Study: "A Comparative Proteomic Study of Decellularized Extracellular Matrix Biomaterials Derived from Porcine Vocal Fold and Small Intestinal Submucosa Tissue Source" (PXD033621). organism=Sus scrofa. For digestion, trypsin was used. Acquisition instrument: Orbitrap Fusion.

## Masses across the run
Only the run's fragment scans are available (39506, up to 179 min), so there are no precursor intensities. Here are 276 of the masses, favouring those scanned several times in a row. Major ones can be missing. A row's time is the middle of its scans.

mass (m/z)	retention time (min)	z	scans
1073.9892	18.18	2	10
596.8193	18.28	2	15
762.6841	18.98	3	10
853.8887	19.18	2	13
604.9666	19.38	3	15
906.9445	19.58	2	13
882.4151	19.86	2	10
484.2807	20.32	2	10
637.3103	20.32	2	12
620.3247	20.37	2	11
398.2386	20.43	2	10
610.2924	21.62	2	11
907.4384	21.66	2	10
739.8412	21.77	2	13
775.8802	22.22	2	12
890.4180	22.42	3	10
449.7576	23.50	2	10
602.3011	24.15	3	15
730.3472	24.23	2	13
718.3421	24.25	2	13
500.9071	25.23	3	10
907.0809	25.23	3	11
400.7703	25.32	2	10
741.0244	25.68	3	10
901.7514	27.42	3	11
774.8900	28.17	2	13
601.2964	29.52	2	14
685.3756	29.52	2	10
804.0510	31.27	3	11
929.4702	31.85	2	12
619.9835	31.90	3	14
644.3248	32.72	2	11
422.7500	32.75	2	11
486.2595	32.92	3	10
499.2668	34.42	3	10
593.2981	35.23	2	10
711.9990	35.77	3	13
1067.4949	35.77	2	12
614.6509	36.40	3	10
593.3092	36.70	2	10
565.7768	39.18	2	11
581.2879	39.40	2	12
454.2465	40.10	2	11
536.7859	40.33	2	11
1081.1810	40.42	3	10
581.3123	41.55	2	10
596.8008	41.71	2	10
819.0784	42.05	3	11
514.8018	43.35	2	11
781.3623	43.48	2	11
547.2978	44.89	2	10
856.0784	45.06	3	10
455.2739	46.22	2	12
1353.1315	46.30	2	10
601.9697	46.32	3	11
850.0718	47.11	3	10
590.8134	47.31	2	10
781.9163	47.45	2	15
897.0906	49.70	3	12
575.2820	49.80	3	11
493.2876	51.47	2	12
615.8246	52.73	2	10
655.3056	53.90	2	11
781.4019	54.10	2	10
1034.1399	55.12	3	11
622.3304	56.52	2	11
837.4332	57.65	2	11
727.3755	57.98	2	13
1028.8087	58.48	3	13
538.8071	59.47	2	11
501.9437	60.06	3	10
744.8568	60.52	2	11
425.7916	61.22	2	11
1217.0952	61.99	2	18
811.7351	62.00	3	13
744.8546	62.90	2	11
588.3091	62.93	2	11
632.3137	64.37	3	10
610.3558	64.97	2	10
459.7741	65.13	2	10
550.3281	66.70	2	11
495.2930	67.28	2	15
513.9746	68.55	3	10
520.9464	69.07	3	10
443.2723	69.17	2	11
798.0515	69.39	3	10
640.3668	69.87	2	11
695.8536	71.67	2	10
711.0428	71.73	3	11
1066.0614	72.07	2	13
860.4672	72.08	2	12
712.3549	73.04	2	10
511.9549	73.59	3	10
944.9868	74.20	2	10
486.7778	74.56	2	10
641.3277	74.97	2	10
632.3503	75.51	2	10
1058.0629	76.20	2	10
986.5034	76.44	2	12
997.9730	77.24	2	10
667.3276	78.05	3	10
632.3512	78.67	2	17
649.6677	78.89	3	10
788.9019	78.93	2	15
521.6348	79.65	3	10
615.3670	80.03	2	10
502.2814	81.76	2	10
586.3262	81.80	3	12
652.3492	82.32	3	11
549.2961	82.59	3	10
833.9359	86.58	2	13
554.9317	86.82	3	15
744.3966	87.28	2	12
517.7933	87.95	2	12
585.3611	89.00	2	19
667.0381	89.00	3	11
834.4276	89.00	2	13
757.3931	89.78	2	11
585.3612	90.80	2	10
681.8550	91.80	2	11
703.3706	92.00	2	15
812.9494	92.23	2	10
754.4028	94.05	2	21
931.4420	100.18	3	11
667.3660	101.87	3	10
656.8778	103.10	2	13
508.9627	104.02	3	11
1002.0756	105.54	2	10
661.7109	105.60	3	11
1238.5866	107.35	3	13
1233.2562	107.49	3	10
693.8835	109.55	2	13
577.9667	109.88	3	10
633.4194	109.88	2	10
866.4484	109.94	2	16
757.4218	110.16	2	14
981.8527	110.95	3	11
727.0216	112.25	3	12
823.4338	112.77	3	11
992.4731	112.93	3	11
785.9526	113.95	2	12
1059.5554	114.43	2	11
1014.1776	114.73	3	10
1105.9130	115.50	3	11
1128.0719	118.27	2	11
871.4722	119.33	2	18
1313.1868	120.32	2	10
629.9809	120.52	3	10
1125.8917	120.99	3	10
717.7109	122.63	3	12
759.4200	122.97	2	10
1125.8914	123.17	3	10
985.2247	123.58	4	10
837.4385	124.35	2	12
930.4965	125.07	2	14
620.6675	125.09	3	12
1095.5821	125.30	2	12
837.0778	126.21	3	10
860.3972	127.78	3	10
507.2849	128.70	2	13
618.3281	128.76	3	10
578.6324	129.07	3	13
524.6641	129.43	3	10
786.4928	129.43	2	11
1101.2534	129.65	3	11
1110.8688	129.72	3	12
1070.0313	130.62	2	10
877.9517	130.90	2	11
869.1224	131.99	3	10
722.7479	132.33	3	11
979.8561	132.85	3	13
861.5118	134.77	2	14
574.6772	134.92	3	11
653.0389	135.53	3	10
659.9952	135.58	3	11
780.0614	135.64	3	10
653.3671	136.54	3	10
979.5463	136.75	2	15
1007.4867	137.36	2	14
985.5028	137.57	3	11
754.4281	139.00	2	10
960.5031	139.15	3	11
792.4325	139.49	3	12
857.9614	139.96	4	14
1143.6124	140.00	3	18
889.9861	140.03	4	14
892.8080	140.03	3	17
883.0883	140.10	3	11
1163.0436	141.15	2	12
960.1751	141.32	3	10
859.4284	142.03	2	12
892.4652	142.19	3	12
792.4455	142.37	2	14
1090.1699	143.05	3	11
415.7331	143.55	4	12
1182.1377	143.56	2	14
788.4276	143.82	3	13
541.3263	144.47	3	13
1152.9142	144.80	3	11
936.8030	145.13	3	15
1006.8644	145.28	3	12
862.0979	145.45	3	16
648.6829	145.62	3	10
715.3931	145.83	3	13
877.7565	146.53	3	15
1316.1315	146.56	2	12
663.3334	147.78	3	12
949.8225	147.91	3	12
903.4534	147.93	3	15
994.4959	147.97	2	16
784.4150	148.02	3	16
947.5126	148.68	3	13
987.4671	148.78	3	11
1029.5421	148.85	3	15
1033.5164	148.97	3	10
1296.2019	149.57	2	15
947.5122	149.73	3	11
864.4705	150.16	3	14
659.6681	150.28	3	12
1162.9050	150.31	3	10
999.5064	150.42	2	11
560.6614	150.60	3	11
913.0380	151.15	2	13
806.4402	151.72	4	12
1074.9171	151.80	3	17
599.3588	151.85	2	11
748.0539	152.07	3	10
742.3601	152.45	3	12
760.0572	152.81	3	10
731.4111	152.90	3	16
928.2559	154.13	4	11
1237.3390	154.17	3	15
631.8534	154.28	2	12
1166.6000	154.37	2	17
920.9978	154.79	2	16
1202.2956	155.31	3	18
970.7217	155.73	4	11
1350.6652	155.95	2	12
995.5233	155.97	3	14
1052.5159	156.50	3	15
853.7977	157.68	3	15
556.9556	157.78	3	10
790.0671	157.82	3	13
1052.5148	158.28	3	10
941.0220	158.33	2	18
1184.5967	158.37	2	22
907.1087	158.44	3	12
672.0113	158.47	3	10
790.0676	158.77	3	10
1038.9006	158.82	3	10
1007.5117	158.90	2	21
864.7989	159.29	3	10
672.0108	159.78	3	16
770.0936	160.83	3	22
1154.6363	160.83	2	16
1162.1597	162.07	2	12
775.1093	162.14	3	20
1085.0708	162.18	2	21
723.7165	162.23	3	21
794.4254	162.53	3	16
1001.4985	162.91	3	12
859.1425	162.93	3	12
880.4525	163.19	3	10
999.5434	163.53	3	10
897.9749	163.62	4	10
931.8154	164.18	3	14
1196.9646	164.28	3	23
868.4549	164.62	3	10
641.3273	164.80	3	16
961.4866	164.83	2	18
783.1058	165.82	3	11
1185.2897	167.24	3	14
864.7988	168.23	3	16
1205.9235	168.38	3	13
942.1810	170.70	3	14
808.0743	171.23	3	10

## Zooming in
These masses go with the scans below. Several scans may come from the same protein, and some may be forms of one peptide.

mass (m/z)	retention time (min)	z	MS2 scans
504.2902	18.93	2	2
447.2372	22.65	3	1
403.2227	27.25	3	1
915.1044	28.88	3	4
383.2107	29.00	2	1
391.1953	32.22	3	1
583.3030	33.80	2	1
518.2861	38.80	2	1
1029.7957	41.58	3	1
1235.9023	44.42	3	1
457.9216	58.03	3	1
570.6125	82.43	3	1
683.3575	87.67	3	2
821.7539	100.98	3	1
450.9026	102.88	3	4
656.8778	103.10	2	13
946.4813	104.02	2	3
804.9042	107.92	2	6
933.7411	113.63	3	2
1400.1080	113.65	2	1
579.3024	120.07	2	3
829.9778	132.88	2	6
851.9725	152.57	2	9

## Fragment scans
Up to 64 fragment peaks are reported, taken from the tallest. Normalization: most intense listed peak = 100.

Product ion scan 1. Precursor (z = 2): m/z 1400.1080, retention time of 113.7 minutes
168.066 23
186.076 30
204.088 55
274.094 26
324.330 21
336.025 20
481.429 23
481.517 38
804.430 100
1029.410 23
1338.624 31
Interpretation: NMNC[+58.0055]IEMGGNPLENSGFEPGAFDGLK
Confidence: 0.60
Runners-up: none in contention
From: Biglycan (A0A480XDR9), if the peptide is right
Fragment ions:
  804.430 y8+
  1338.624 y13+

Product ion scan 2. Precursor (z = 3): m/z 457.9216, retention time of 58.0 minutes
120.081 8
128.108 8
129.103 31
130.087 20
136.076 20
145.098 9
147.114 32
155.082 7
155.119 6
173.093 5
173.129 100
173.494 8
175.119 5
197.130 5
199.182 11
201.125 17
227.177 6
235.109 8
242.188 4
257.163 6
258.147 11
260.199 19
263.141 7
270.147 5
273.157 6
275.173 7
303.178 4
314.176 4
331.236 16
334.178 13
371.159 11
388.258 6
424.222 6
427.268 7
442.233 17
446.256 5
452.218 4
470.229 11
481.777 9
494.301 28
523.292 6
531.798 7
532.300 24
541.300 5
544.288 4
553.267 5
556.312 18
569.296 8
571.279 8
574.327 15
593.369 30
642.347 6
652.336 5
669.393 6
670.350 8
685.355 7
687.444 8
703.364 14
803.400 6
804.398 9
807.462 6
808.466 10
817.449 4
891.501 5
Interpretation: NKLAELEDALQK
Confidence: 0.99
Runners-up: none in contention
From: Keratin, type II cytoskeletal 5 (A0A4X1WBQ8) (or a close relative)
Fragment ions:
  147.114 y1+
  129.103 y1-H2O+
  130.087 y1-NH3+
  556.312 b5+
  574.327 y5+
  703.364 y6+
  258.147 y2-NH3+
  685.355 y6-H2O+
  275.173 y2+
  427.268 b4+
  257.163 y2-H2O+
  388.258 y3+
  669.393 b6+
  270.147 b5-NH3++

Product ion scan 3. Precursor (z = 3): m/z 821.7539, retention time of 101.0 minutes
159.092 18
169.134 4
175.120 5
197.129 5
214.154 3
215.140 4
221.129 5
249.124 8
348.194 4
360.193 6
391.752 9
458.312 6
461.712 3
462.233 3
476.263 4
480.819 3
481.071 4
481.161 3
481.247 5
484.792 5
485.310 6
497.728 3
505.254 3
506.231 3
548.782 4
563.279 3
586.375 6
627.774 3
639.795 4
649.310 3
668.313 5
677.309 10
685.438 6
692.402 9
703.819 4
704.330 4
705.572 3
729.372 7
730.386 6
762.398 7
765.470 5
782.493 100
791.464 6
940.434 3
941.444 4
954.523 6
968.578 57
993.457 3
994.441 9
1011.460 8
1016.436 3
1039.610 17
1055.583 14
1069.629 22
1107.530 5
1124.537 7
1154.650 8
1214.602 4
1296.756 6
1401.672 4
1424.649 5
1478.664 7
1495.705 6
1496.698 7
Interpretation: QIEGHTIC[+58.0055]ALGDGAAWPVQGLIR
Confidence: 0.99
Runners-up: none in contention
From: NADH dehydrogenase [ubiquinone] flavoprotein 1, mitochondrial (NDUFV1, A0A8D1GLK1)
Fragment ions:
  782.493 y7+
  968.578 y8+
  159.092 W immonium
  1039.610 y9+
  677.309 b13++
  391.752 y7++
  994.441 b9-NH3+
  1011.460 b9+
  1478.664 b15-NH3+
  762.398 b7-NH3+
  1496.698 b15+ isotope
  1124.537 b10+
  586.375 y5+
  1495.705 b15+
  685.438 y6+
  458.312 y4+
  668.313 b13-H2O++
  175.120 y1+
  1107.530 b10-NH3+
  197.129 internal-PV
  765.470 y7-NH3+
  1424.649 b14+
  484.792 y8++
  703.819 b14-H2O++
  215.140 internal-TI
  704.330 b14-NH3++
  169.134 internal-PV-CO
  639.795 b12-H2O++
  940.434 b8+
  649.310 b6-NH3+
  993.457 b9-H2O+
  214.154 a2+
  497.728 b9-NH3++
  506.231 b9++
  461.712 b8-H2O++

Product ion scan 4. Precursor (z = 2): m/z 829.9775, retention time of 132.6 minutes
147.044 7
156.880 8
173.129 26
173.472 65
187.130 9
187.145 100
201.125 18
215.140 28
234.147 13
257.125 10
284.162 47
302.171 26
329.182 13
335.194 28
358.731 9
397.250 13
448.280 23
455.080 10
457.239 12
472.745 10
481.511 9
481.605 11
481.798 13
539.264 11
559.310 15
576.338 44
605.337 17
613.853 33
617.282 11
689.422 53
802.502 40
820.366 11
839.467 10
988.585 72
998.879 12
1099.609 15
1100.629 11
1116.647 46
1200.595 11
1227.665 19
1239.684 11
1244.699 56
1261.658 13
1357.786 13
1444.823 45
Interpretation: TISIQQWLIQLTSK
Confidence: 0.99
Runners-up: none in contention
From: ATP synthase F(0) complex subunit a (MT-ATP6, Q35915)
Fragment ions:
  187.145 a2+
  988.585 y8+
  1244.699 y10+
  689.422 y6+
  284.162 b3-H2O+
  1116.647 y9+
  1444.823 y12+
  576.338 y5+
  802.502 y7+
  613.853 y10-H2O++
  335.194 y3+
  215.140 b2+
  302.171 b3+
  173.129 internal-IS-CO
  448.280 y4+
  1227.665 y10-NH3+
  201.125 internal-IS
  1099.609 y9-NH3+
  559.310 y5-NH3+
  397.250 b4-H2O+
  1357.786 y11+
  234.147 y2+
  329.182 internal-SIQ
  457.239 internal-SIQQ
  257.125 internal-QQ

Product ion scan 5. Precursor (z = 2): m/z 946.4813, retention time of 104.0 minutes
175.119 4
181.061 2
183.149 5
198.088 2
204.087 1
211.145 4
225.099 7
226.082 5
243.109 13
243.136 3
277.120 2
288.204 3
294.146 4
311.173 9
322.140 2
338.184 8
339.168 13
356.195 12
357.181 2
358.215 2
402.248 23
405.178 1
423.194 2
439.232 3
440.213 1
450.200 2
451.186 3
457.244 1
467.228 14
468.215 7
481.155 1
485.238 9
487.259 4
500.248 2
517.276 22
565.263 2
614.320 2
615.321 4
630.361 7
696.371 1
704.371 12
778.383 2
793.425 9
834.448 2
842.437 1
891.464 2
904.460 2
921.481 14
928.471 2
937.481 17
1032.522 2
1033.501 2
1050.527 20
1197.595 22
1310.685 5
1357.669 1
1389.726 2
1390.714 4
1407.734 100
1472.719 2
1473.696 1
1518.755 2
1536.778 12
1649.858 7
Interpretation: QNLEPLFEQYINDLR
Confidence: 0.95
Runners-up: none in contention
From: Keratin, type II cytoskeletal 5 (A0A4X1WBQ8) (or a close relative)
Fragment ions:
  1407.734 y11+
  517.276 y4+
  1197.595 y9+
  1050.527 y8+
  937.481 parent-H2O++
  921.481 y7+
  467.228 b4-H2O+
  243.109 b2+
  339.168 b3-NH3+
  704.371 y11++
  1536.778 y12+
  356.195 b3+
  485.238 b4+
  793.425 y6+
  338.184 b3-H2O+
  630.361 y5+
  468.215 b4-NH3+
  225.099 b2-H2O+
  1649.858 y13+
  183.149 internal-PL-CO
  226.082 b2-NH3+
  1310.685 y10+
  1390.714 y11-NH3+
  211.145 internal-PL
  175.119 y1+
  487.259 internal-EPLF
  615.321 internal-PLFEQ
  288.204 y2+
  243.136 internal-LE
  1518.755 y12-H2O+
  1032.522 y8-H2O+
  1033.501 y8-NH3+
  904.460 y7-NH3+
  1389.726 y11-H2O+
  778.383 internal-PLFEQY
  565.263 b5-NH3+
  358.215 internal-PLF
  500.248 y4-NH3+
  357.181 internal-NLE
  1472.719 b12-NH3+
  277.120 internal-FE
  405.178 internal-FEQ
  457.244 a4+

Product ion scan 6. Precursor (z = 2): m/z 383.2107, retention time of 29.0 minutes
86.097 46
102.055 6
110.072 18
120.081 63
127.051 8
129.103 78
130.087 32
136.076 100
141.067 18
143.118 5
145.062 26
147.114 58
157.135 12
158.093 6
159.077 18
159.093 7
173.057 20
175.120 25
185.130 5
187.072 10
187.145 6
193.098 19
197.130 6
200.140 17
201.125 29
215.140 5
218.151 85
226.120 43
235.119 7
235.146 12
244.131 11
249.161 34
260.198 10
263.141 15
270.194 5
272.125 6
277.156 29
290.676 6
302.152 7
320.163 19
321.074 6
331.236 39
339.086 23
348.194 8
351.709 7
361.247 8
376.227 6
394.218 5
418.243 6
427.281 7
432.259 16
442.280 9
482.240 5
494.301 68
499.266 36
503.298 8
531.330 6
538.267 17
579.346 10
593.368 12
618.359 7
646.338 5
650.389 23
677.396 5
Interpretation: DGVAYLK
Confidence: 0.90
Runners-up: none in contention
From: Uncharacterized protein (A0A4X1URS3)
Fragment ions:
  136.076 Y immonium
  129.103 y1-H2O+
  494.301 y4+
  147.114 y1+
  86.097 L/I immonium
  130.087 y1-NH3+
  145.062 a2+
  650.389 y6+
  173.057 b2+
  593.368 y5+
  244.131 a3+
  260.198 y2+
  348.194 internal-AYL
  272.125 b3+
Probably mixed in: RLNDFASAVR/3 at m/z 383.54, with y1+ 175.120, b2+ 270.194, y4+ 432.259, b4+ 499.266, y5+ 503.298, b5+ 646.338

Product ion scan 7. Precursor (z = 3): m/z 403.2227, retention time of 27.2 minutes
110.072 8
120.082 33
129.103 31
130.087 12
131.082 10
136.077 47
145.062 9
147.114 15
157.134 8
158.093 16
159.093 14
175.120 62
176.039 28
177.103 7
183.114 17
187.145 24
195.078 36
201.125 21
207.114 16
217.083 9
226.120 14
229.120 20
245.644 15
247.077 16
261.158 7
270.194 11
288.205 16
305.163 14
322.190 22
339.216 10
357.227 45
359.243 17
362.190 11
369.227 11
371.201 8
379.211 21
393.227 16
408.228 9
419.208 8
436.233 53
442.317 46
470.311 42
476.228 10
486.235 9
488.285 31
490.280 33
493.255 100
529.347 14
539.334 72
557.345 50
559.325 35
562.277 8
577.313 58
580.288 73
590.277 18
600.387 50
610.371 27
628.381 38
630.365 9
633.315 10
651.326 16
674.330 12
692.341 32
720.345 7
Interpretation: RISISASGGGFR
Confidence: 0.99
Runners-up: none in contention
From: Keratin, type II cytoskeletal 5 (A0A4X1WBQ8) (or a close relative)
Fragment ions:
  493.255 y5+
  580.288 y6+
  539.334 b5-H2O+
  175.120 y1+
  436.233 y4+
  600.387 a6+
  557.345 b5+
  442.317 a4+
  357.227 b3+
  470.311 b4+
  628.381 b6+
  120.082 F immonium
  610.371 b6-H2O+
  322.190 y2+
  379.211 y3+
  201.125 internal-IS
  183.114 internal-IS-H2O
  651.326 y7+
  158.093 y1-NH3+
  305.163 y2-NH3+
  529.347 a5+
  270.194 b2+
  633.315 y7-H2O+
  339.216 b3-H2O+
  476.228 y5-NH3+
  145.062 internal-SG
  419.208 y4-NH3+
  562.277 y6-H2O+
  720.345 y8-H2O+

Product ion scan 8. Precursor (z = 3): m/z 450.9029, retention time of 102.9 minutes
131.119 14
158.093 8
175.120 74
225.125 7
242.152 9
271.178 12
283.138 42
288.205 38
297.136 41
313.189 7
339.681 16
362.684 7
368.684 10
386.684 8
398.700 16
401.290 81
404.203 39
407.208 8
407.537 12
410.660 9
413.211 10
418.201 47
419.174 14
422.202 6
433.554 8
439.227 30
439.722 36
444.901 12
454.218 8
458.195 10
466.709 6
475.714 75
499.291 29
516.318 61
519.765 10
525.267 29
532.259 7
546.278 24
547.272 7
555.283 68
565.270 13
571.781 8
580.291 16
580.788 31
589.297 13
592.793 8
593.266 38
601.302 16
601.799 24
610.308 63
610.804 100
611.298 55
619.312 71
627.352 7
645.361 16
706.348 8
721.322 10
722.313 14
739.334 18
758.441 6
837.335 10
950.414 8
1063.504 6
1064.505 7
Interpretation: IQAIELEDLLR and a calcium ion in place of two protons (+37.947 Da), position not fixed by the fragments
Confidence: 0.90
Runners-up: none in contention
From: Biglycan (A0A480XDR9)
Fragment ions:
  610.804 y10-NH3++
  401.290 y3+
  175.120 y1+
  619.312 y10++
  555.283 y9++
  610.308 y10-H2O++
  516.318 y4+
  288.205 y2+
  593.266 b5+
  499.291 y4-NH3+
  546.278 y9-H2O++
  645.361 y5+
  565.270 a5+
  271.178 y2-NH3+
  444.901 parent-H2O+++
  519.765 y8++
  413.211 y10+++
  242.152 b2+
  158.093 y1-NH3+
  706.348 b6+
  454.218 y7-H2O++
  950.414 b8+
  1064.505 b9+ isotope
  627.352 y5-H2O+
  225.125 b2-NH3+
  313.189 b3+
  1063.504 b9+
  758.441 y6+

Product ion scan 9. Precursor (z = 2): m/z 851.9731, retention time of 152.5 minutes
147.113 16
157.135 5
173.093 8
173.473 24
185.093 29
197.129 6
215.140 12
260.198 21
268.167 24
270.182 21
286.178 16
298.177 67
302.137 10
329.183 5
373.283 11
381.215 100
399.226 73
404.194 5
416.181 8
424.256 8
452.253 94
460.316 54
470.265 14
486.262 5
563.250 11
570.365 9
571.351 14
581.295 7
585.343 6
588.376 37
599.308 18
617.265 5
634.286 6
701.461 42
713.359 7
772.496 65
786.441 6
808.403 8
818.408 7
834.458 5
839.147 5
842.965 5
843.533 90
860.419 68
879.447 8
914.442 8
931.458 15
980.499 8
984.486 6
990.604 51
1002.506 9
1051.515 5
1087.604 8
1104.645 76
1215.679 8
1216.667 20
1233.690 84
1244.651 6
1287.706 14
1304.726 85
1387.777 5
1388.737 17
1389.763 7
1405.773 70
Interpretation: [+42.0106]-AALTAENFAALQSLLK
Confidence: 0.99
Runners-up: none in contention
From: COMM domain-containing protein 9 isoform 1 (A0A480PVP5)
Fragment ions:
  381.215 b4-H2O+
  452.253 b5-H2O+
  843.533 y8+
  1304.726 y12+
  1233.690 y11+
  1104.645 y10+
  399.226 b4+
  1405.773 y13+
  860.419 b8+
  298.177 b3+
  772.496 y7+
  460.316 y4+
  990.604 y9+
  701.461 y6+
  588.376 y5+
  185.093 b2+
  268.167 internal-ALT-H2O
  260.198 y2+
  270.182 a3+
  1216.667 y11-NH3+
  599.308 b6+
  1388.737 y13-NH3+
  286.178 internal-ALT
  147.113 y1+
  931.458 b9+
  1287.706 y12-NH3+
  470.265 b5+
  571.351 y5-NH3+
  215.140 internal-LT
  373.283 y3+
  302.137 internal-TAE
  570.365 y5-H2O+
  173.093 internal-TA
  416.181 internal-TAEN
  1215.679 y11-H2O+
  581.295 b6-H2O+
  197.129 internal-LT-H2O
  786.441 y15-H2O++
  984.486 b10-H2O+
  329.183 internal-LQS
  1387.777 y13-H2O+
  842.965 parent-H2O++
  404.194 internal-NFAA

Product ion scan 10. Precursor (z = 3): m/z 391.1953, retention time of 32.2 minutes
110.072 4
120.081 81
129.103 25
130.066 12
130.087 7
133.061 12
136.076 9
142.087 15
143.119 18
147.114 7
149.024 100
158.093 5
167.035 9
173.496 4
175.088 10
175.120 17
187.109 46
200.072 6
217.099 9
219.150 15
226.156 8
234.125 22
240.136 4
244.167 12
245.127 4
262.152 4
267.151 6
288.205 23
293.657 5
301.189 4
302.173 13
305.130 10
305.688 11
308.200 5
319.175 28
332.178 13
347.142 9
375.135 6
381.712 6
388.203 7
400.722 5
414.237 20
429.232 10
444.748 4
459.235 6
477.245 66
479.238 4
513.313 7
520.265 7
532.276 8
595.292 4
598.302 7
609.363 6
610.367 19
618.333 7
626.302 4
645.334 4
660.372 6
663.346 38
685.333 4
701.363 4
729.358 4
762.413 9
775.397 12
Interpretation: unassigned

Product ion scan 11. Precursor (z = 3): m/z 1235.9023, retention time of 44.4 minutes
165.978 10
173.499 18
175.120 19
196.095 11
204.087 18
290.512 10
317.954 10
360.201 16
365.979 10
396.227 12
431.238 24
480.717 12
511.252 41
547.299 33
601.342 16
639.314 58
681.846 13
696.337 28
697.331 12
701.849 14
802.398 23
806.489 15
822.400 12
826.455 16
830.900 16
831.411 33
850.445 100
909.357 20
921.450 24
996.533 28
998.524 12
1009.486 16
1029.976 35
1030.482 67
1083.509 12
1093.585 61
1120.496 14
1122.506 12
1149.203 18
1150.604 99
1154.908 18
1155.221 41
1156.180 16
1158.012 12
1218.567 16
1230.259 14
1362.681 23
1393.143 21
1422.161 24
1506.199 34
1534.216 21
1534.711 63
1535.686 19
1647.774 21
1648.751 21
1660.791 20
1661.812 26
Interpretation: AGDPGLQGPAGP[+15.9949]P[+15.9949]GEKGEPGEDGPSGPDGPP[+15.9949]GPQGLAGQR
Confidence: 0.30
Runners-up: none in contention
From: Collagen type II alpha 1 chain (COL2A1, A0A8D0WGK8), if the peptide is right
Fragment ions:
  1150.604 y12+
  1030.482 y22++ isotope
  1534.711 y33++ isotope
  1093.585 y11+
  639.314 b7+
  511.252 b6+
  1029.976 y22++
  547.299 y11++
  996.533 y10+
  696.337 b8+
  431.238 y4+
  921.450 b11+
  802.398 y17++
  1362.681 y14+
  1393.143 y29++
  1647.774 b18+
  1534.216 y33++
  1660.791 y18+
  175.120 y1+
  601.342 y6+
  360.201 y3+
  830.900 y18++
  826.455 y8+
  701.849 y15-NH3++
  681.846 y14++
  396.227 internal-PGLQ
  822.400 y18-NH3++

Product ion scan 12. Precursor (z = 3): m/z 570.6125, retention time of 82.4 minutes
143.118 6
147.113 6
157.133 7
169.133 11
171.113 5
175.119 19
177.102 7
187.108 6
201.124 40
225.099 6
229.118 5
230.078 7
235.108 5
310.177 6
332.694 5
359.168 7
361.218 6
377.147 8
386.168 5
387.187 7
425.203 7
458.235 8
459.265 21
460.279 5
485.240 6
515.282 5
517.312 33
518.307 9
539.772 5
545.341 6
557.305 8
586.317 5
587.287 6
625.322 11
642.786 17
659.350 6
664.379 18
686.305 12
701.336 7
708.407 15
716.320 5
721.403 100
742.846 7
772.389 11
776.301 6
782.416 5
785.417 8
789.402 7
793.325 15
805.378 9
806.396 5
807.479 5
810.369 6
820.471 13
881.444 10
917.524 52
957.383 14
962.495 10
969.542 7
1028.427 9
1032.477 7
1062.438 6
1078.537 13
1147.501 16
Interpretation: VGVNDFC[+58.0055]PVGFGVK[+58.0055]R
Confidence: 0.75
Runners-up: none in contention
From: Biglycan (A0A480XDR9), if the peptide is right
Fragment ions:
  721.403 y6+
  917.524 y8+
  517.312 y4+
  459.265 y8++
  175.119 y1+
  664.379 y5+
  793.325 b7+
  820.471 y7+
  1078.537 y9+
  377.147 internal-NDF
  230.078 internal-ND
  485.240 b5+
  361.218 y2+
  776.301 b7-NH3+
  332.694 y5++
  386.168 internal-GVND
  539.772 y9++

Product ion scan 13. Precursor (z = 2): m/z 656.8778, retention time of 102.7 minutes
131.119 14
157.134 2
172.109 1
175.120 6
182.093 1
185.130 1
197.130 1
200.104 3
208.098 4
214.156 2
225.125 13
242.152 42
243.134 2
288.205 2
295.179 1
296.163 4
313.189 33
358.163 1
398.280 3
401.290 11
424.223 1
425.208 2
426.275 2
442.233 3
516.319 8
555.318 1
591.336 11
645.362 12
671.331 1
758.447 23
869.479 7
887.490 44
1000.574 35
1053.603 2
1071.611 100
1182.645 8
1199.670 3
Against scan 8, this peptide measures about 37.95 Da lighter. Recurring here: scan 8's b2+, b3+, y1+, y2+, y3+, y4+, y5+ and y6+. Shifted by that mass: scan 8's b5+ to 555.318.
Interpretation: IQAIELEDLLR
Confidence: 0.99
Runners-up: none in contention
From: Biglycan (A0A480XDR9)
Fragment ions:
  1071.611 y9+
  887.490 y7+
  242.152 b2+
  1000.574 y8+
  313.189 b3+
  758.447 y6+
  225.125 b2-NH3+
  645.362 y5+
  591.336 y10-H2O++
  401.290 y3+
  1182.645 y10-NH3+
  516.319 y4+
  869.479 y7-H2O+
  175.120 y1+
  296.163 b3-NH3+
  200.104 internal-QA
  1199.670 y10+
  398.280 a4+
  442.233 internal-QAIE
  288.205 y2+
  157.134 internal-AI-CO
  214.156 a2+
  426.275 b4+
  243.134 internal-IE
  1053.603 y9-H2O+
  172.109 internal-QA-CO
  185.130 internal-AI
  555.318 b5+
  295.179 b3-H2O+
  358.163 internal-LED

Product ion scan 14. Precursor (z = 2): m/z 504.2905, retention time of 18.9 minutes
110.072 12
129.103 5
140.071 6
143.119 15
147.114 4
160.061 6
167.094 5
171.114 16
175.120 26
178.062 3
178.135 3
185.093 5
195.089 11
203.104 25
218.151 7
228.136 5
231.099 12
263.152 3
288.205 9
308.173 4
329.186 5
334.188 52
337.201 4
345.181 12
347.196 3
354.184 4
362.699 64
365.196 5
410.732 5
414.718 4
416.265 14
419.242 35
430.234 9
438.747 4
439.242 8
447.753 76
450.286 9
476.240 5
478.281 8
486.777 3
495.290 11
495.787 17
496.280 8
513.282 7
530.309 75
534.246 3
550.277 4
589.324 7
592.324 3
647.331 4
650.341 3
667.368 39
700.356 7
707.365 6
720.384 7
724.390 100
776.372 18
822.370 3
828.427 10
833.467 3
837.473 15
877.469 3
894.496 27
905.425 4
Interpretation: LGLGHNQIR
Confidence: 0.99
Runners-up: none in contention
From: Biglycan (A0A480XDR9)
Fragment ions:
  724.390 y6+
  447.753 y8++
  530.309 y4+
  362.699 y6++
  334.188 y5++
  667.368 y5+
  419.242 y7++
  894.496 y8+
  175.120 y1+
  171.114 b2+
  837.473 y7+
  143.119 a2+
  416.265 y3+
  110.072 H immonium
  195.089 internal-GH
  495.290 parent-H2O++
  450.286 a5+
  288.205 y2+
  439.242 y8-NH3++
  478.281 b5+
  513.282 y4-NH3+
  720.384 b7+
  707.365 y6-NH3+
  410.732 y7-NH3++
  228.136 internal-GLG
  365.196 internal-GLGH
  167.094 internal-GH-CO
  354.184 y6-NH3++
  308.173 internal-LGH
  833.467 b8+
  650.341 y5-NH3+
  592.324 b6+
  877.469 y8-NH3+

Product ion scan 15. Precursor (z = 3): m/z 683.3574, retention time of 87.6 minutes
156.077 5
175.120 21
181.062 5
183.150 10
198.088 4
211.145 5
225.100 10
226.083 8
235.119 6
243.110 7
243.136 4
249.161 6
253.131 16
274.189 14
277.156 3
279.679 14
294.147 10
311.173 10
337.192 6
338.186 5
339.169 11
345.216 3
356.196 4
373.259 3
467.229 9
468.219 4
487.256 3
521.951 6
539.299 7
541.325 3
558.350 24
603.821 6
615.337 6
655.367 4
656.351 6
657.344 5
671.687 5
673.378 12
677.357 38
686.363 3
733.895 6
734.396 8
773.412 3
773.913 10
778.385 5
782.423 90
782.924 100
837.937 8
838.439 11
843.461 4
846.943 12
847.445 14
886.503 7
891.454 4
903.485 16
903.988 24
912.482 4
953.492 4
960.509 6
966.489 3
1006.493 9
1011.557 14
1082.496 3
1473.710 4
Against scan 5, this peptide measures about 156.10 Da heavier. The peaks in common include that scan's b2+, b3+ and y1+. Moved by the same mass, divided by the ion's charge: scan 5's y4+ to 673.378 (y5+ here), y11++ to 782.423 (y12++ here).
Interpretation: QNLEPLFEQYINDLRR
Confidence: 0.65
Runners-up: QNLEPLFEQYIDNLRR (confidence 0.35)
Two adjacent residues could be the other way round.
From: Keratin, type II cytoskeletal 5 (A0A4X1WBQ8) (or a close relative), if the peptide is right
Fragment ions (best match):
  782.924 y12++ isotope
  782.423 y12++
  677.357 y10++
  903.988 y14++ isotope
  175.120 y1+
  903.485 y14++
  847.445 y13++ isotope
  846.943 y13++
  673.378 y5+
  339.169 b3-NH3+
  838.439 y13-NH3++
  773.913 y12-NH3++
  183.150 internal-PL-CO
  225.100 b2-H2O+
  467.229 b4-H2O+
  734.396 y11++ isotope
  837.937 y13-H2O++
  226.083 b2-NH3+
  539.299 y8++
  243.110 b2+
  337.192 y5++
  960.509 y15++
  249.161 internal-YI-CO
  656.351 y5-NH3+
  733.895 y11++
  603.821 y9++
  778.385 internal-PLFEQY
  338.186 b3-H2O+
  211.145 internal-PL
  655.367 y5-H2O+
  243.136 internal-LE
  356.196 b3+
  487.256 internal-EPLF
  541.325 y4-H2O+
  773.412 y12-H2O++
  277.156 internal-YI

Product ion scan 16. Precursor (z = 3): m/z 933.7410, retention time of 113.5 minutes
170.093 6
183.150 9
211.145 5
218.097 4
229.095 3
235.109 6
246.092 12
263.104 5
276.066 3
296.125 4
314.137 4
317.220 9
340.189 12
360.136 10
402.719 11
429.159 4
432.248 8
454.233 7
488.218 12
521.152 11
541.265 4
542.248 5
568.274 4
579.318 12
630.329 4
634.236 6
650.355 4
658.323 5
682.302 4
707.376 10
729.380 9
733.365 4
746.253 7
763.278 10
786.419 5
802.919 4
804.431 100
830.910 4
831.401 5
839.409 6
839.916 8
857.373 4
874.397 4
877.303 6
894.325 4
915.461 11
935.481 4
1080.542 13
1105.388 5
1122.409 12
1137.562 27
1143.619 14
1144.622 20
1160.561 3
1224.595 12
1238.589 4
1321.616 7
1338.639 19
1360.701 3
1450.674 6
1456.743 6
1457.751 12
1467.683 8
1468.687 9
Interpretation: NMNC[+58.0055]IEMGGNPLENSGFEPGAFDGLK
Confidence: 0.99
Runners-up: none in contention
From: Biglycan (A0A480XDR9)
Fragment ions:
  804.431 y8+
  1137.562 y11+
  1338.639 y13+
  1080.542 y10+
  579.318 y5+
  488.218 internal-PGAFD
  1122.409 b10+
  246.092 b2+
  1224.595 y12+
  340.189 internal-PLE
  521.152 b4+
  402.719 y8++
  915.461 y9-H2O+
  763.278 b6+
  707.376 y7+
  360.136 b3+
  1468.687 y14+ isotope
  317.220 y3+
  183.150 internal-PL-CO
  839.916 y16++ isotope
  432.248 y4+
  1467.683 y14+
  1321.616 y13-NH3+
  746.253 b6-NH3+
  454.233 internal-NPLE
  839.409 y16++
  634.236 b5+
  235.109 internal-FD-CO
  211.145 internal-PL
  786.419 y8-H2O+
  263.104 internal-FD
  1105.388 b10-NH3+
  541.265 internal-PLENS
  894.325 b7+
  650.355 y6+
  218.097 a2+
  276.066 internal-NC[+58.0055]
  229.095 internal-GGN

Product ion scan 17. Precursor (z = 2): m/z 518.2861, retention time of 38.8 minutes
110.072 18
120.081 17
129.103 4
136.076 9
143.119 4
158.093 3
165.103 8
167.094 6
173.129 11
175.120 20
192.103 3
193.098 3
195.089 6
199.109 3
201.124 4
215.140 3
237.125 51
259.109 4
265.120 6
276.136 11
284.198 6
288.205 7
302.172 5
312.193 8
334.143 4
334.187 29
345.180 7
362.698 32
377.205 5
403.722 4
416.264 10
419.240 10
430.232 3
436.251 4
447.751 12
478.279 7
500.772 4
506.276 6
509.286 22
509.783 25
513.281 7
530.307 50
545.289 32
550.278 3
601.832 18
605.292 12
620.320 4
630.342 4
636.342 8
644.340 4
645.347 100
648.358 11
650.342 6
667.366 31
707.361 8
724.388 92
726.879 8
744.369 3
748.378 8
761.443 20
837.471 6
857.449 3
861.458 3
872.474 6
Compared with scan 14, this peptide measures about 27.99 Da heavier. Shared peaks include scan 14's y4+, y5+, y5++, y6+, y6++, y7+, y7++ and y8++. Shifted by that mass: that scan's b2+ to 199.109, b5+ to 506.276, b6+ to 620.320, b7+ to 748.378, b8+ to 861.458.
Interpretation: [+27.9949]-LGLGHNQIR
Confidence: 0.90
Runners-up: none in contention
From: Biglycan (A0A480XDR9)
Fragment ions:
  724.388 y6+
  530.307 y4+
  362.698 y6++
  667.366 y5+
  334.187 y5++
  509.783 parent-NH3++
  509.286 parent-H2O++
  175.120 y1+
  110.072 H immonium
  447.751 y8++
  416.264 y3+
  419.240 y7++
  748.378 b7+
  312.193 b3+
  707.361 y6-NH3+
  478.279 a5+
  513.281 y4-NH3+
  288.205 y2+
  506.276 b5+
  195.089 internal-GH
  837.471 y7+
  167.094 internal-GH-CO
  284.198 a3+
  650.342 y5-NH3+
  620.320 b6+
  199.109 b2+
  861.458 b8+
  158.093 y1-NH3+

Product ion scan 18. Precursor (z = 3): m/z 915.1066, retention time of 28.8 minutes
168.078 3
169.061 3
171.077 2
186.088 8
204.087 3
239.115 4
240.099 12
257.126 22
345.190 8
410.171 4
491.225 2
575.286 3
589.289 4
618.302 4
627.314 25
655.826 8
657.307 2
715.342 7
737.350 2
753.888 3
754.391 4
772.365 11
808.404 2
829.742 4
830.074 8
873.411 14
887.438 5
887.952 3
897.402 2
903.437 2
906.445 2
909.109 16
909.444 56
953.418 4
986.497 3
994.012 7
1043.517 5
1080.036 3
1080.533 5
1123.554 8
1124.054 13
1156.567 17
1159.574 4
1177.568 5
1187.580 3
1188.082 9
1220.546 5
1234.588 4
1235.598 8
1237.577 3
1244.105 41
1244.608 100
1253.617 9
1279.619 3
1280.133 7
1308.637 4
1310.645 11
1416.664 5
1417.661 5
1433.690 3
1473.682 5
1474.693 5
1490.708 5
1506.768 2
Interpretation: QGAP[+15.9949]GASGDRGPP[+15.9949]GPVGPP[+15.9949]GLTGPSGEP[+15.9949]GR
Confidence: 0.70
Runners-up: none in contention
From: Collagen type II alpha 1 chain (COL2A1, A0A8D0WGK8), if the peptide is right
Fragment ions:
  1244.608 y27++ isotope
  909.444 parent-NH3+++
  1244.105 y27++
  627.314 y13++
  257.126 b3+
  1156.567 y12+
  909.109 parent-H2O+++
  873.411 y9+
  1124.054 y24++ isotope
  240.099 b3-NH3+
  772.365 y8+
  1310.645 y14+
  1253.617 y13+
  830.074 y27+++ isotope
  345.190 y3+
  655.826 y14++
  1123.554 y24++
  186.088 b2+
  1235.598 y13-H2O+
  715.342 y7+
  994.012 y21++
  1417.661 b16-NH3+ isotope
  1474.693 b17-NH3+ isotope
  1416.664 b16-NH3+
  1473.682 b17-NH3+
  1080.533 y23++ isotope
  1490.708 b17+
  1220.546 b14-NH3+
  1043.517 y11+
  410.171 b5-NH3+
  618.302 y13-H2O++
  239.115 b3-H2O+
  953.418 b11-NH3+
  754.391 y16++ isotope
  829.742 y27+++
  169.061 b2-NH3+
  753.888 y16++
  168.078 b2-H2O+
  1433.690 b16+
  1187.580 y26++
  986.497 y10+
  1080.036 y23++
  1279.619 y28++
  737.350 b17-NH3++
  1506.768 y16+
  171.077 internal-P[+15.9949]G

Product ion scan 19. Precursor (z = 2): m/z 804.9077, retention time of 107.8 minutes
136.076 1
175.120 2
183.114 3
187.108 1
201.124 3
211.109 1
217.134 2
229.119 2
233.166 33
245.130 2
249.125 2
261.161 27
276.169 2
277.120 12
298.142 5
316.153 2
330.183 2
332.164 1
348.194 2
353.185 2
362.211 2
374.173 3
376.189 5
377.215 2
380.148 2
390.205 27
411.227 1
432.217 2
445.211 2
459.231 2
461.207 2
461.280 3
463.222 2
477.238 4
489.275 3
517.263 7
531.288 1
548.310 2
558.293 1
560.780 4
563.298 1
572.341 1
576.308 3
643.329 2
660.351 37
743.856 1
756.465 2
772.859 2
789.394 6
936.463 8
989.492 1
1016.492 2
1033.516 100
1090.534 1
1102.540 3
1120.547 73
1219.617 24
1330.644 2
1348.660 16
Interpretation: LFEVSPFEPWTTR
Confidence: 0.99
Runners-up: none in contention
From: NADH dehydrogenase [ubiquinone] 1 alpha subcomplex subunit 9, mitochondrial (NDUFA9, A0A287AE88)
Fragment ions:
  1033.516 y8+
  1120.547 y9+
  660.351 y5+
  233.166 a2+
  261.161 b2+
  390.205 b3+
  1219.617 y10+
  1348.660 y11+
  277.120 internal-FE
  936.463 y7+
  517.263 y8++
  789.394 y6+
  376.189 internal-FEV
  298.142 internal-EVS-H2O
  560.780 y9++
  201.124 internal-EV-CO
  489.275 b4+
  374.173 internal-PFE
  1102.540 y9-H2O+
  461.280 a4+
  576.308 b5+
  249.125 internal-FE-CO
  643.329 y5-NH3+
  1330.644 y11-H2O+
  1016.492 y8-NH3+
  229.119 internal-EV
  463.222 internal-FEVS
  316.153 internal-EVS
  175.120 y1+
  461.207 internal-SPFE
  377.215 y3+
  276.169 y2+
  362.211 a3+
  245.130 internal-PF
  548.310 a5+
  217.134 internal-PF-CO
  187.108 internal-VS
  211.109 internal-EV-H2O
  563.298 y4+
  332.164 internal-SPF
  558.293 b5-H2O+

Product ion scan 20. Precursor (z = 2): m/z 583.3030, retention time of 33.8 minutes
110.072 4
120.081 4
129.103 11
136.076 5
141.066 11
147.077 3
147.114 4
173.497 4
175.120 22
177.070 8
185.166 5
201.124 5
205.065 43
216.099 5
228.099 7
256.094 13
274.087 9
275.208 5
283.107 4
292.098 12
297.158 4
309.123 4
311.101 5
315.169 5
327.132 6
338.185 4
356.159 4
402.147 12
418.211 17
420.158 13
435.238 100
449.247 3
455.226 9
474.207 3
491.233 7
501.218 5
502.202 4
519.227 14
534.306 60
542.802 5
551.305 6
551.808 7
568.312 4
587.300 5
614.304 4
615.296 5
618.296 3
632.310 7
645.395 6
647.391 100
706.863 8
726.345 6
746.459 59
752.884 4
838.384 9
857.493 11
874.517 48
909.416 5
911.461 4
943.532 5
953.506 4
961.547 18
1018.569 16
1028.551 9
Interpretation: M[+15.9949]GSQVIVPYR
Confidence: 0.99
Runners-up: none in contention
From: NADH dehydrogenase [ubiquinone] 1 alpha subcomplex subunit 9, mitochondrial (NDUFA9, A0A287AE88)
Fragment ions:
  647.391 y5+
  435.238 y3+
  534.306 y4+
  746.459 y6+
  874.517 y7+
  205.065 b2+
  175.120 y1+
  961.547 y8+
  418.211 y3-NH3+
  1018.569 y9+
  519.227 b5+
  420.158 b4+
  292.098 b3+
  402.147 b4-H2O+
  857.493 y7-NH3+
  141.066 b2-CH4SO+
  455.226 b5-CH4SO+
  274.087 b3-H2O+
  177.070 a2+
  228.099 b3-CH4SO+
  491.233 a5+
  632.310 b6+
  216.099 internal-SQ
  501.218 b5-H2O+
  315.169 internal-SQV
  136.076 Y immonium
  568.312 b6-CH4SO+
  297.158 internal-SQV-H2O
  502.202 b5-NH3+
  614.304 b6-H2O+
  338.185 y2+
  356.159 b4-CH4SO+

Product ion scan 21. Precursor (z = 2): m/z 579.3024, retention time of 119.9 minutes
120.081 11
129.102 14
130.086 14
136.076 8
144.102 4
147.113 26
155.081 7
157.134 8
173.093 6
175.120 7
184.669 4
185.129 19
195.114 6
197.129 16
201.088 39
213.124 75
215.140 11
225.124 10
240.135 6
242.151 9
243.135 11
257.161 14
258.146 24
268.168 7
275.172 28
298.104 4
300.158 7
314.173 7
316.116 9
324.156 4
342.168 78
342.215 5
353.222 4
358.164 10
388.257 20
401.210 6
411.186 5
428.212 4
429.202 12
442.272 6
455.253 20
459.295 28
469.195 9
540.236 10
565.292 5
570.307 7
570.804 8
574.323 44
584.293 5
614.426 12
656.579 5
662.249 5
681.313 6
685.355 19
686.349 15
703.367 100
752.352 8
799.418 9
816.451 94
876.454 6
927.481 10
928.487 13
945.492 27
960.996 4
Relative to scan 2, the neutral mass is about 214.15 Da lighter. The peaks in common include scan 2's y1+, y2+, y3+, y5+ and y6+. Moved by the same mass: scan 2's b5+ to 342.168 (b3+ here), b6+ to 455.253 (b4+ here).
Interpretation: [+27.9949]-LAELEDALQK
Confidence: 0.90
Runners-up: none in contention
From: Keratin, type II cytoskeletal 5 (A0A4X1WBQ8) (or a close relative)
Fragment ions:
  703.367 y6+
  816.451 y7+
  342.168 b3+
  213.124 b2+
  574.323 y5+
  201.088 internal-AE
  275.172 y2+
  459.295 y4+
  945.492 y8+
  147.113 y1+
  258.146 y2-NH3+
  388.257 y3+
  455.253 b4+
  185.129 a2+
  685.355 y6-H2O+
  257.161 y2-H2O+
  129.102 y1-H2O+
  130.086 y1-NH3+
  429.202 internal-LEDA
  215.140 internal-EL-CO
  243.135 internal-EL
  225.124 internal-EL-H2O
  358.164 internal-LED
  927.481 y8-H2O+
  316.116 internal-EDA
  799.418 y7-NH3+
  242.151 internal-LQ
  752.352 b7-H2O+
  570.804 parent-H2O++ isotope
  570.307 parent-H2O++
  300.158 internal-DAL
  314.173 a3+
  442.272 y4-NH3+
  195.114 b2-H2O+
  173.093 internal-AE-CO
  681.313 b6-H2O+
  584.293 b5+
  324.156 b3-H2O+
  298.104 internal-EDA-H2O

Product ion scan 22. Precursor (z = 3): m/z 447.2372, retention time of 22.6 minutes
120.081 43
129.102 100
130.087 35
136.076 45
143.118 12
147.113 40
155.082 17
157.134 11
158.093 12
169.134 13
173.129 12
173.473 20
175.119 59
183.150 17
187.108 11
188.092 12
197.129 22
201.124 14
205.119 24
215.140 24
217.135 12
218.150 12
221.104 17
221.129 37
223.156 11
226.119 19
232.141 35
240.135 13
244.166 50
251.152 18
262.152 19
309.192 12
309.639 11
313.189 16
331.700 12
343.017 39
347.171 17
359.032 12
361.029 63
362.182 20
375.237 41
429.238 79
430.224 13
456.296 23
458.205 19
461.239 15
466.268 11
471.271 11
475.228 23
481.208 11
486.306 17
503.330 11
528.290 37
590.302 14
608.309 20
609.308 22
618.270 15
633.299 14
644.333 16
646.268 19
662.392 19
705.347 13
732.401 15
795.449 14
Interpretation: ELHLDN[+0.9840]NKLSR
Confidence: 0.80
Runners-up: ELHLDNN[+0.9840]KLSR (confidence 0.15)
The doubt is over which residue is modified.
From: Biglycan (A0A480XDR9)
Fragment ions (best match):
  175.119 y1+
  375.237 y3+
  215.140 a2+
  608.309 b5+
  362.182 b3-H2O+
  262.152 y2+
  486.306 y4-NH3+
  732.401 y6+
  590.302 b5-H2O+
  309.192 y5++
  158.093 y1-NH3+
  503.330 y4+

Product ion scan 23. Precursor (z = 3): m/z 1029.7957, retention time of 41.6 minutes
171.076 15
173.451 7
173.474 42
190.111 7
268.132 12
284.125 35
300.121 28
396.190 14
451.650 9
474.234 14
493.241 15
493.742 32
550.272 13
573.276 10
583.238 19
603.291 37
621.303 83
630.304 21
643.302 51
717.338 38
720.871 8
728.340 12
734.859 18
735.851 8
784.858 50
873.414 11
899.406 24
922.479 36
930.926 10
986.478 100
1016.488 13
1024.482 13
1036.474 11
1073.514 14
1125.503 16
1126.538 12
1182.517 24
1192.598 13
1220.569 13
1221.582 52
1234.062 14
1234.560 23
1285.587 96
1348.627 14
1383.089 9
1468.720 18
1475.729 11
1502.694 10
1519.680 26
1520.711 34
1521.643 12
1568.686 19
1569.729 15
Interpretation: GPP[+15.9949]GPAGAP[+15.9949]GPQGFQGNPGEP[+15.9949]GEP[+15.9949]GVSGPM[+15.9949]GPR
Confidence: 0.50
Runners-up: GP[+15.9949]PGPAGAP[+15.9949]GPQGFQGNPGEP[+15.9949]GEP[+15.9949]GVSGPM[+15.9949]GPR (confidence 0.10)
The doubt is over which residue is modified.
From: Collagen type II alpha 1 chain (COL2A1, A0A8D0WGK8), if the peptide is right
Fragment ions (best match):
  986.478 y10+
  1285.587 y13+
  621.303 b8+
  643.302 y13++
  784.858 y16++
  717.338 y7+
  603.291 b8-H2O+
  922.479 y10-CH4SO+
  284.125 internal-PGE
  493.742 y10++
  300.121 internal-GEP[+15.9949]
  1519.680 b17+
  1234.560 y25++ isotope
  630.304 y6+
  583.238 internal-PGEP[+15.9949]GE
  1568.686 y16+
  493.241 b6+
  171.076 internal-P[+15.9949]G
  1073.514 b13+
  1234.062 y25++
  396.190 internal-P[+15.9949]GPQ
  1348.627 b15+
  1220.569 b14+
  550.272 b7+
  1016.488 b12+
  268.132 b3+
  1036.474 y21++
  873.414 y9+
  573.276 y5+
  1502.694 b17-NH3+

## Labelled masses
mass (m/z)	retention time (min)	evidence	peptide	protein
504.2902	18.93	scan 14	LGLGHNQIR	Biglycan (A0A480XDR9)
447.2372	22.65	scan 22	ELHLDN[+0.9840]NKLSR (site uncertain)	Biglycan (A0A480XDR9)
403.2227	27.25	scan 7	RISISASGGGFR	Keratin, type II cytoskeletal 5 (A0A4X1WBQ8) (or a close relative)
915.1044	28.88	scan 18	QGAP[+15.9949]GASGDRGPP[+15.9949]GPVGPP[+15.9949]GLTGPSGEP[+15.9949]GR (uncertain)	COL2A1, if the peptide is right
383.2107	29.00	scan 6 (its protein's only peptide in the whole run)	DGVAYLK	Uncharacterized protein (A0A4X1URS3) (rests on one peptide)
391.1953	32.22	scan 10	no label	-
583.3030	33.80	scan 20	M[+15.9949]GSQVIVPYR	NDUFA9
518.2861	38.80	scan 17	[+27.9949]-LGLGHNQIR	Biglycan (A0A480XDR9)
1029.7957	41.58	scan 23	GPP[+15.9949]GPAGAP[+15.9949]GPQGFQGNPGEP[+15.9949]GEP[+15.9949]GVSGPM[+15.9949]GPR (uncertain)	COL2A1, if the peptide is right
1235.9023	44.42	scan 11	AGDPGLQGPAGP[+15.9949]P[+15.9949]GEKGEPGEDGPSGPDGPP[+15.9949]GPQGLAGQR (only a guess)	COL2A1, if the peptide is right
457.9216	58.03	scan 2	NKLAELEDALQK	Keratin, type II cytoskeletal 5 (A0A4X1WBQ8) (or a close relative)
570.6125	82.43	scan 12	VGVNDFC[+58.0055]PVGFGVK[+58.0055]R (uncertain)	Biglycan (A0A480XDR9), if the peptide is right
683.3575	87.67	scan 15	QNLEPLFEQYINDLRR (uncertain)	Keratin, type II cytoskeletal 5 (A0A4X1WBQ8) (or a close relative), if the peptide is right
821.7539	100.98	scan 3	QIEGHTIC[+58.0055]ALGDGAAWPVQGLIR	NDUFV1
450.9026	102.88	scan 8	IQAIELEDLLR plus a calcium ion in place of two protons (+37.947 Da), site not determined	Biglycan (A0A480XDR9)
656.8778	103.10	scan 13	IQAIELEDLLR	Biglycan (A0A480XDR9)
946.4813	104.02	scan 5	QNLEPLFEQYINDLR	Keratin, type II cytoskeletal 5 (A0A4X1WBQ8) (or a close relative)
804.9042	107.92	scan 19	LFEVSPFEPWTTR	NDUFA9
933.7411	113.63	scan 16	NMNC[+58.0055]IEMGGNPLENSGFEPGAFDGLK	Biglycan (A0A480XDR9)
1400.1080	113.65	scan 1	NMNC[+58.0055]IEMGGNPLENSGFEPGAFDGLK (uncertain)	Biglycan (A0A480XDR9), if the peptide is right
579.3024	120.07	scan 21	[+27.9949]-LAELEDALQK	Keratin, type II cytoskeletal 5 (A0A4X1WBQ8) (or a close relative)
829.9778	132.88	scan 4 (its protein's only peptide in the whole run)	TISIQQWLIQLTSK	MT-ATP6 (rests on one peptide)
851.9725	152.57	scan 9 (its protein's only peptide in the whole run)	[+42.0106]-AALTAENFAALQSLLK	COMM domain-containing protein 9 isoform 1 (A0A480PVP5) (rests on one peptide)

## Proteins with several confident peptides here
- Scans 2, 5, 7 and 21: 4 peptides of Keratin, type II cytoskeletal 5 (A0A4X1WBQ8). These scans cover residues 72-83, 218-232 and 435-446 of its 602 residues. 1 of the peptides could also come from a close relative. Scan 15 may belong here too.
- Scans 8, 13, 14, 16, 17 and 22: 4 peptides of Biglycan (A0A480XDR9). These scans cover residues 252-277, 309-319, 326-334 and 349-359 of its 436 residues. Scans 1 and 12 may belong here too.
- Scans 19 and 20: 2 peptides of NADH dehydrogenase [ubiquinone] 1 alpha subcomplex subunit 9, mitochondrial (NDUFA9, A0A287AE88). These scans cover residues 76-85 and 304-316 of its 407 residues.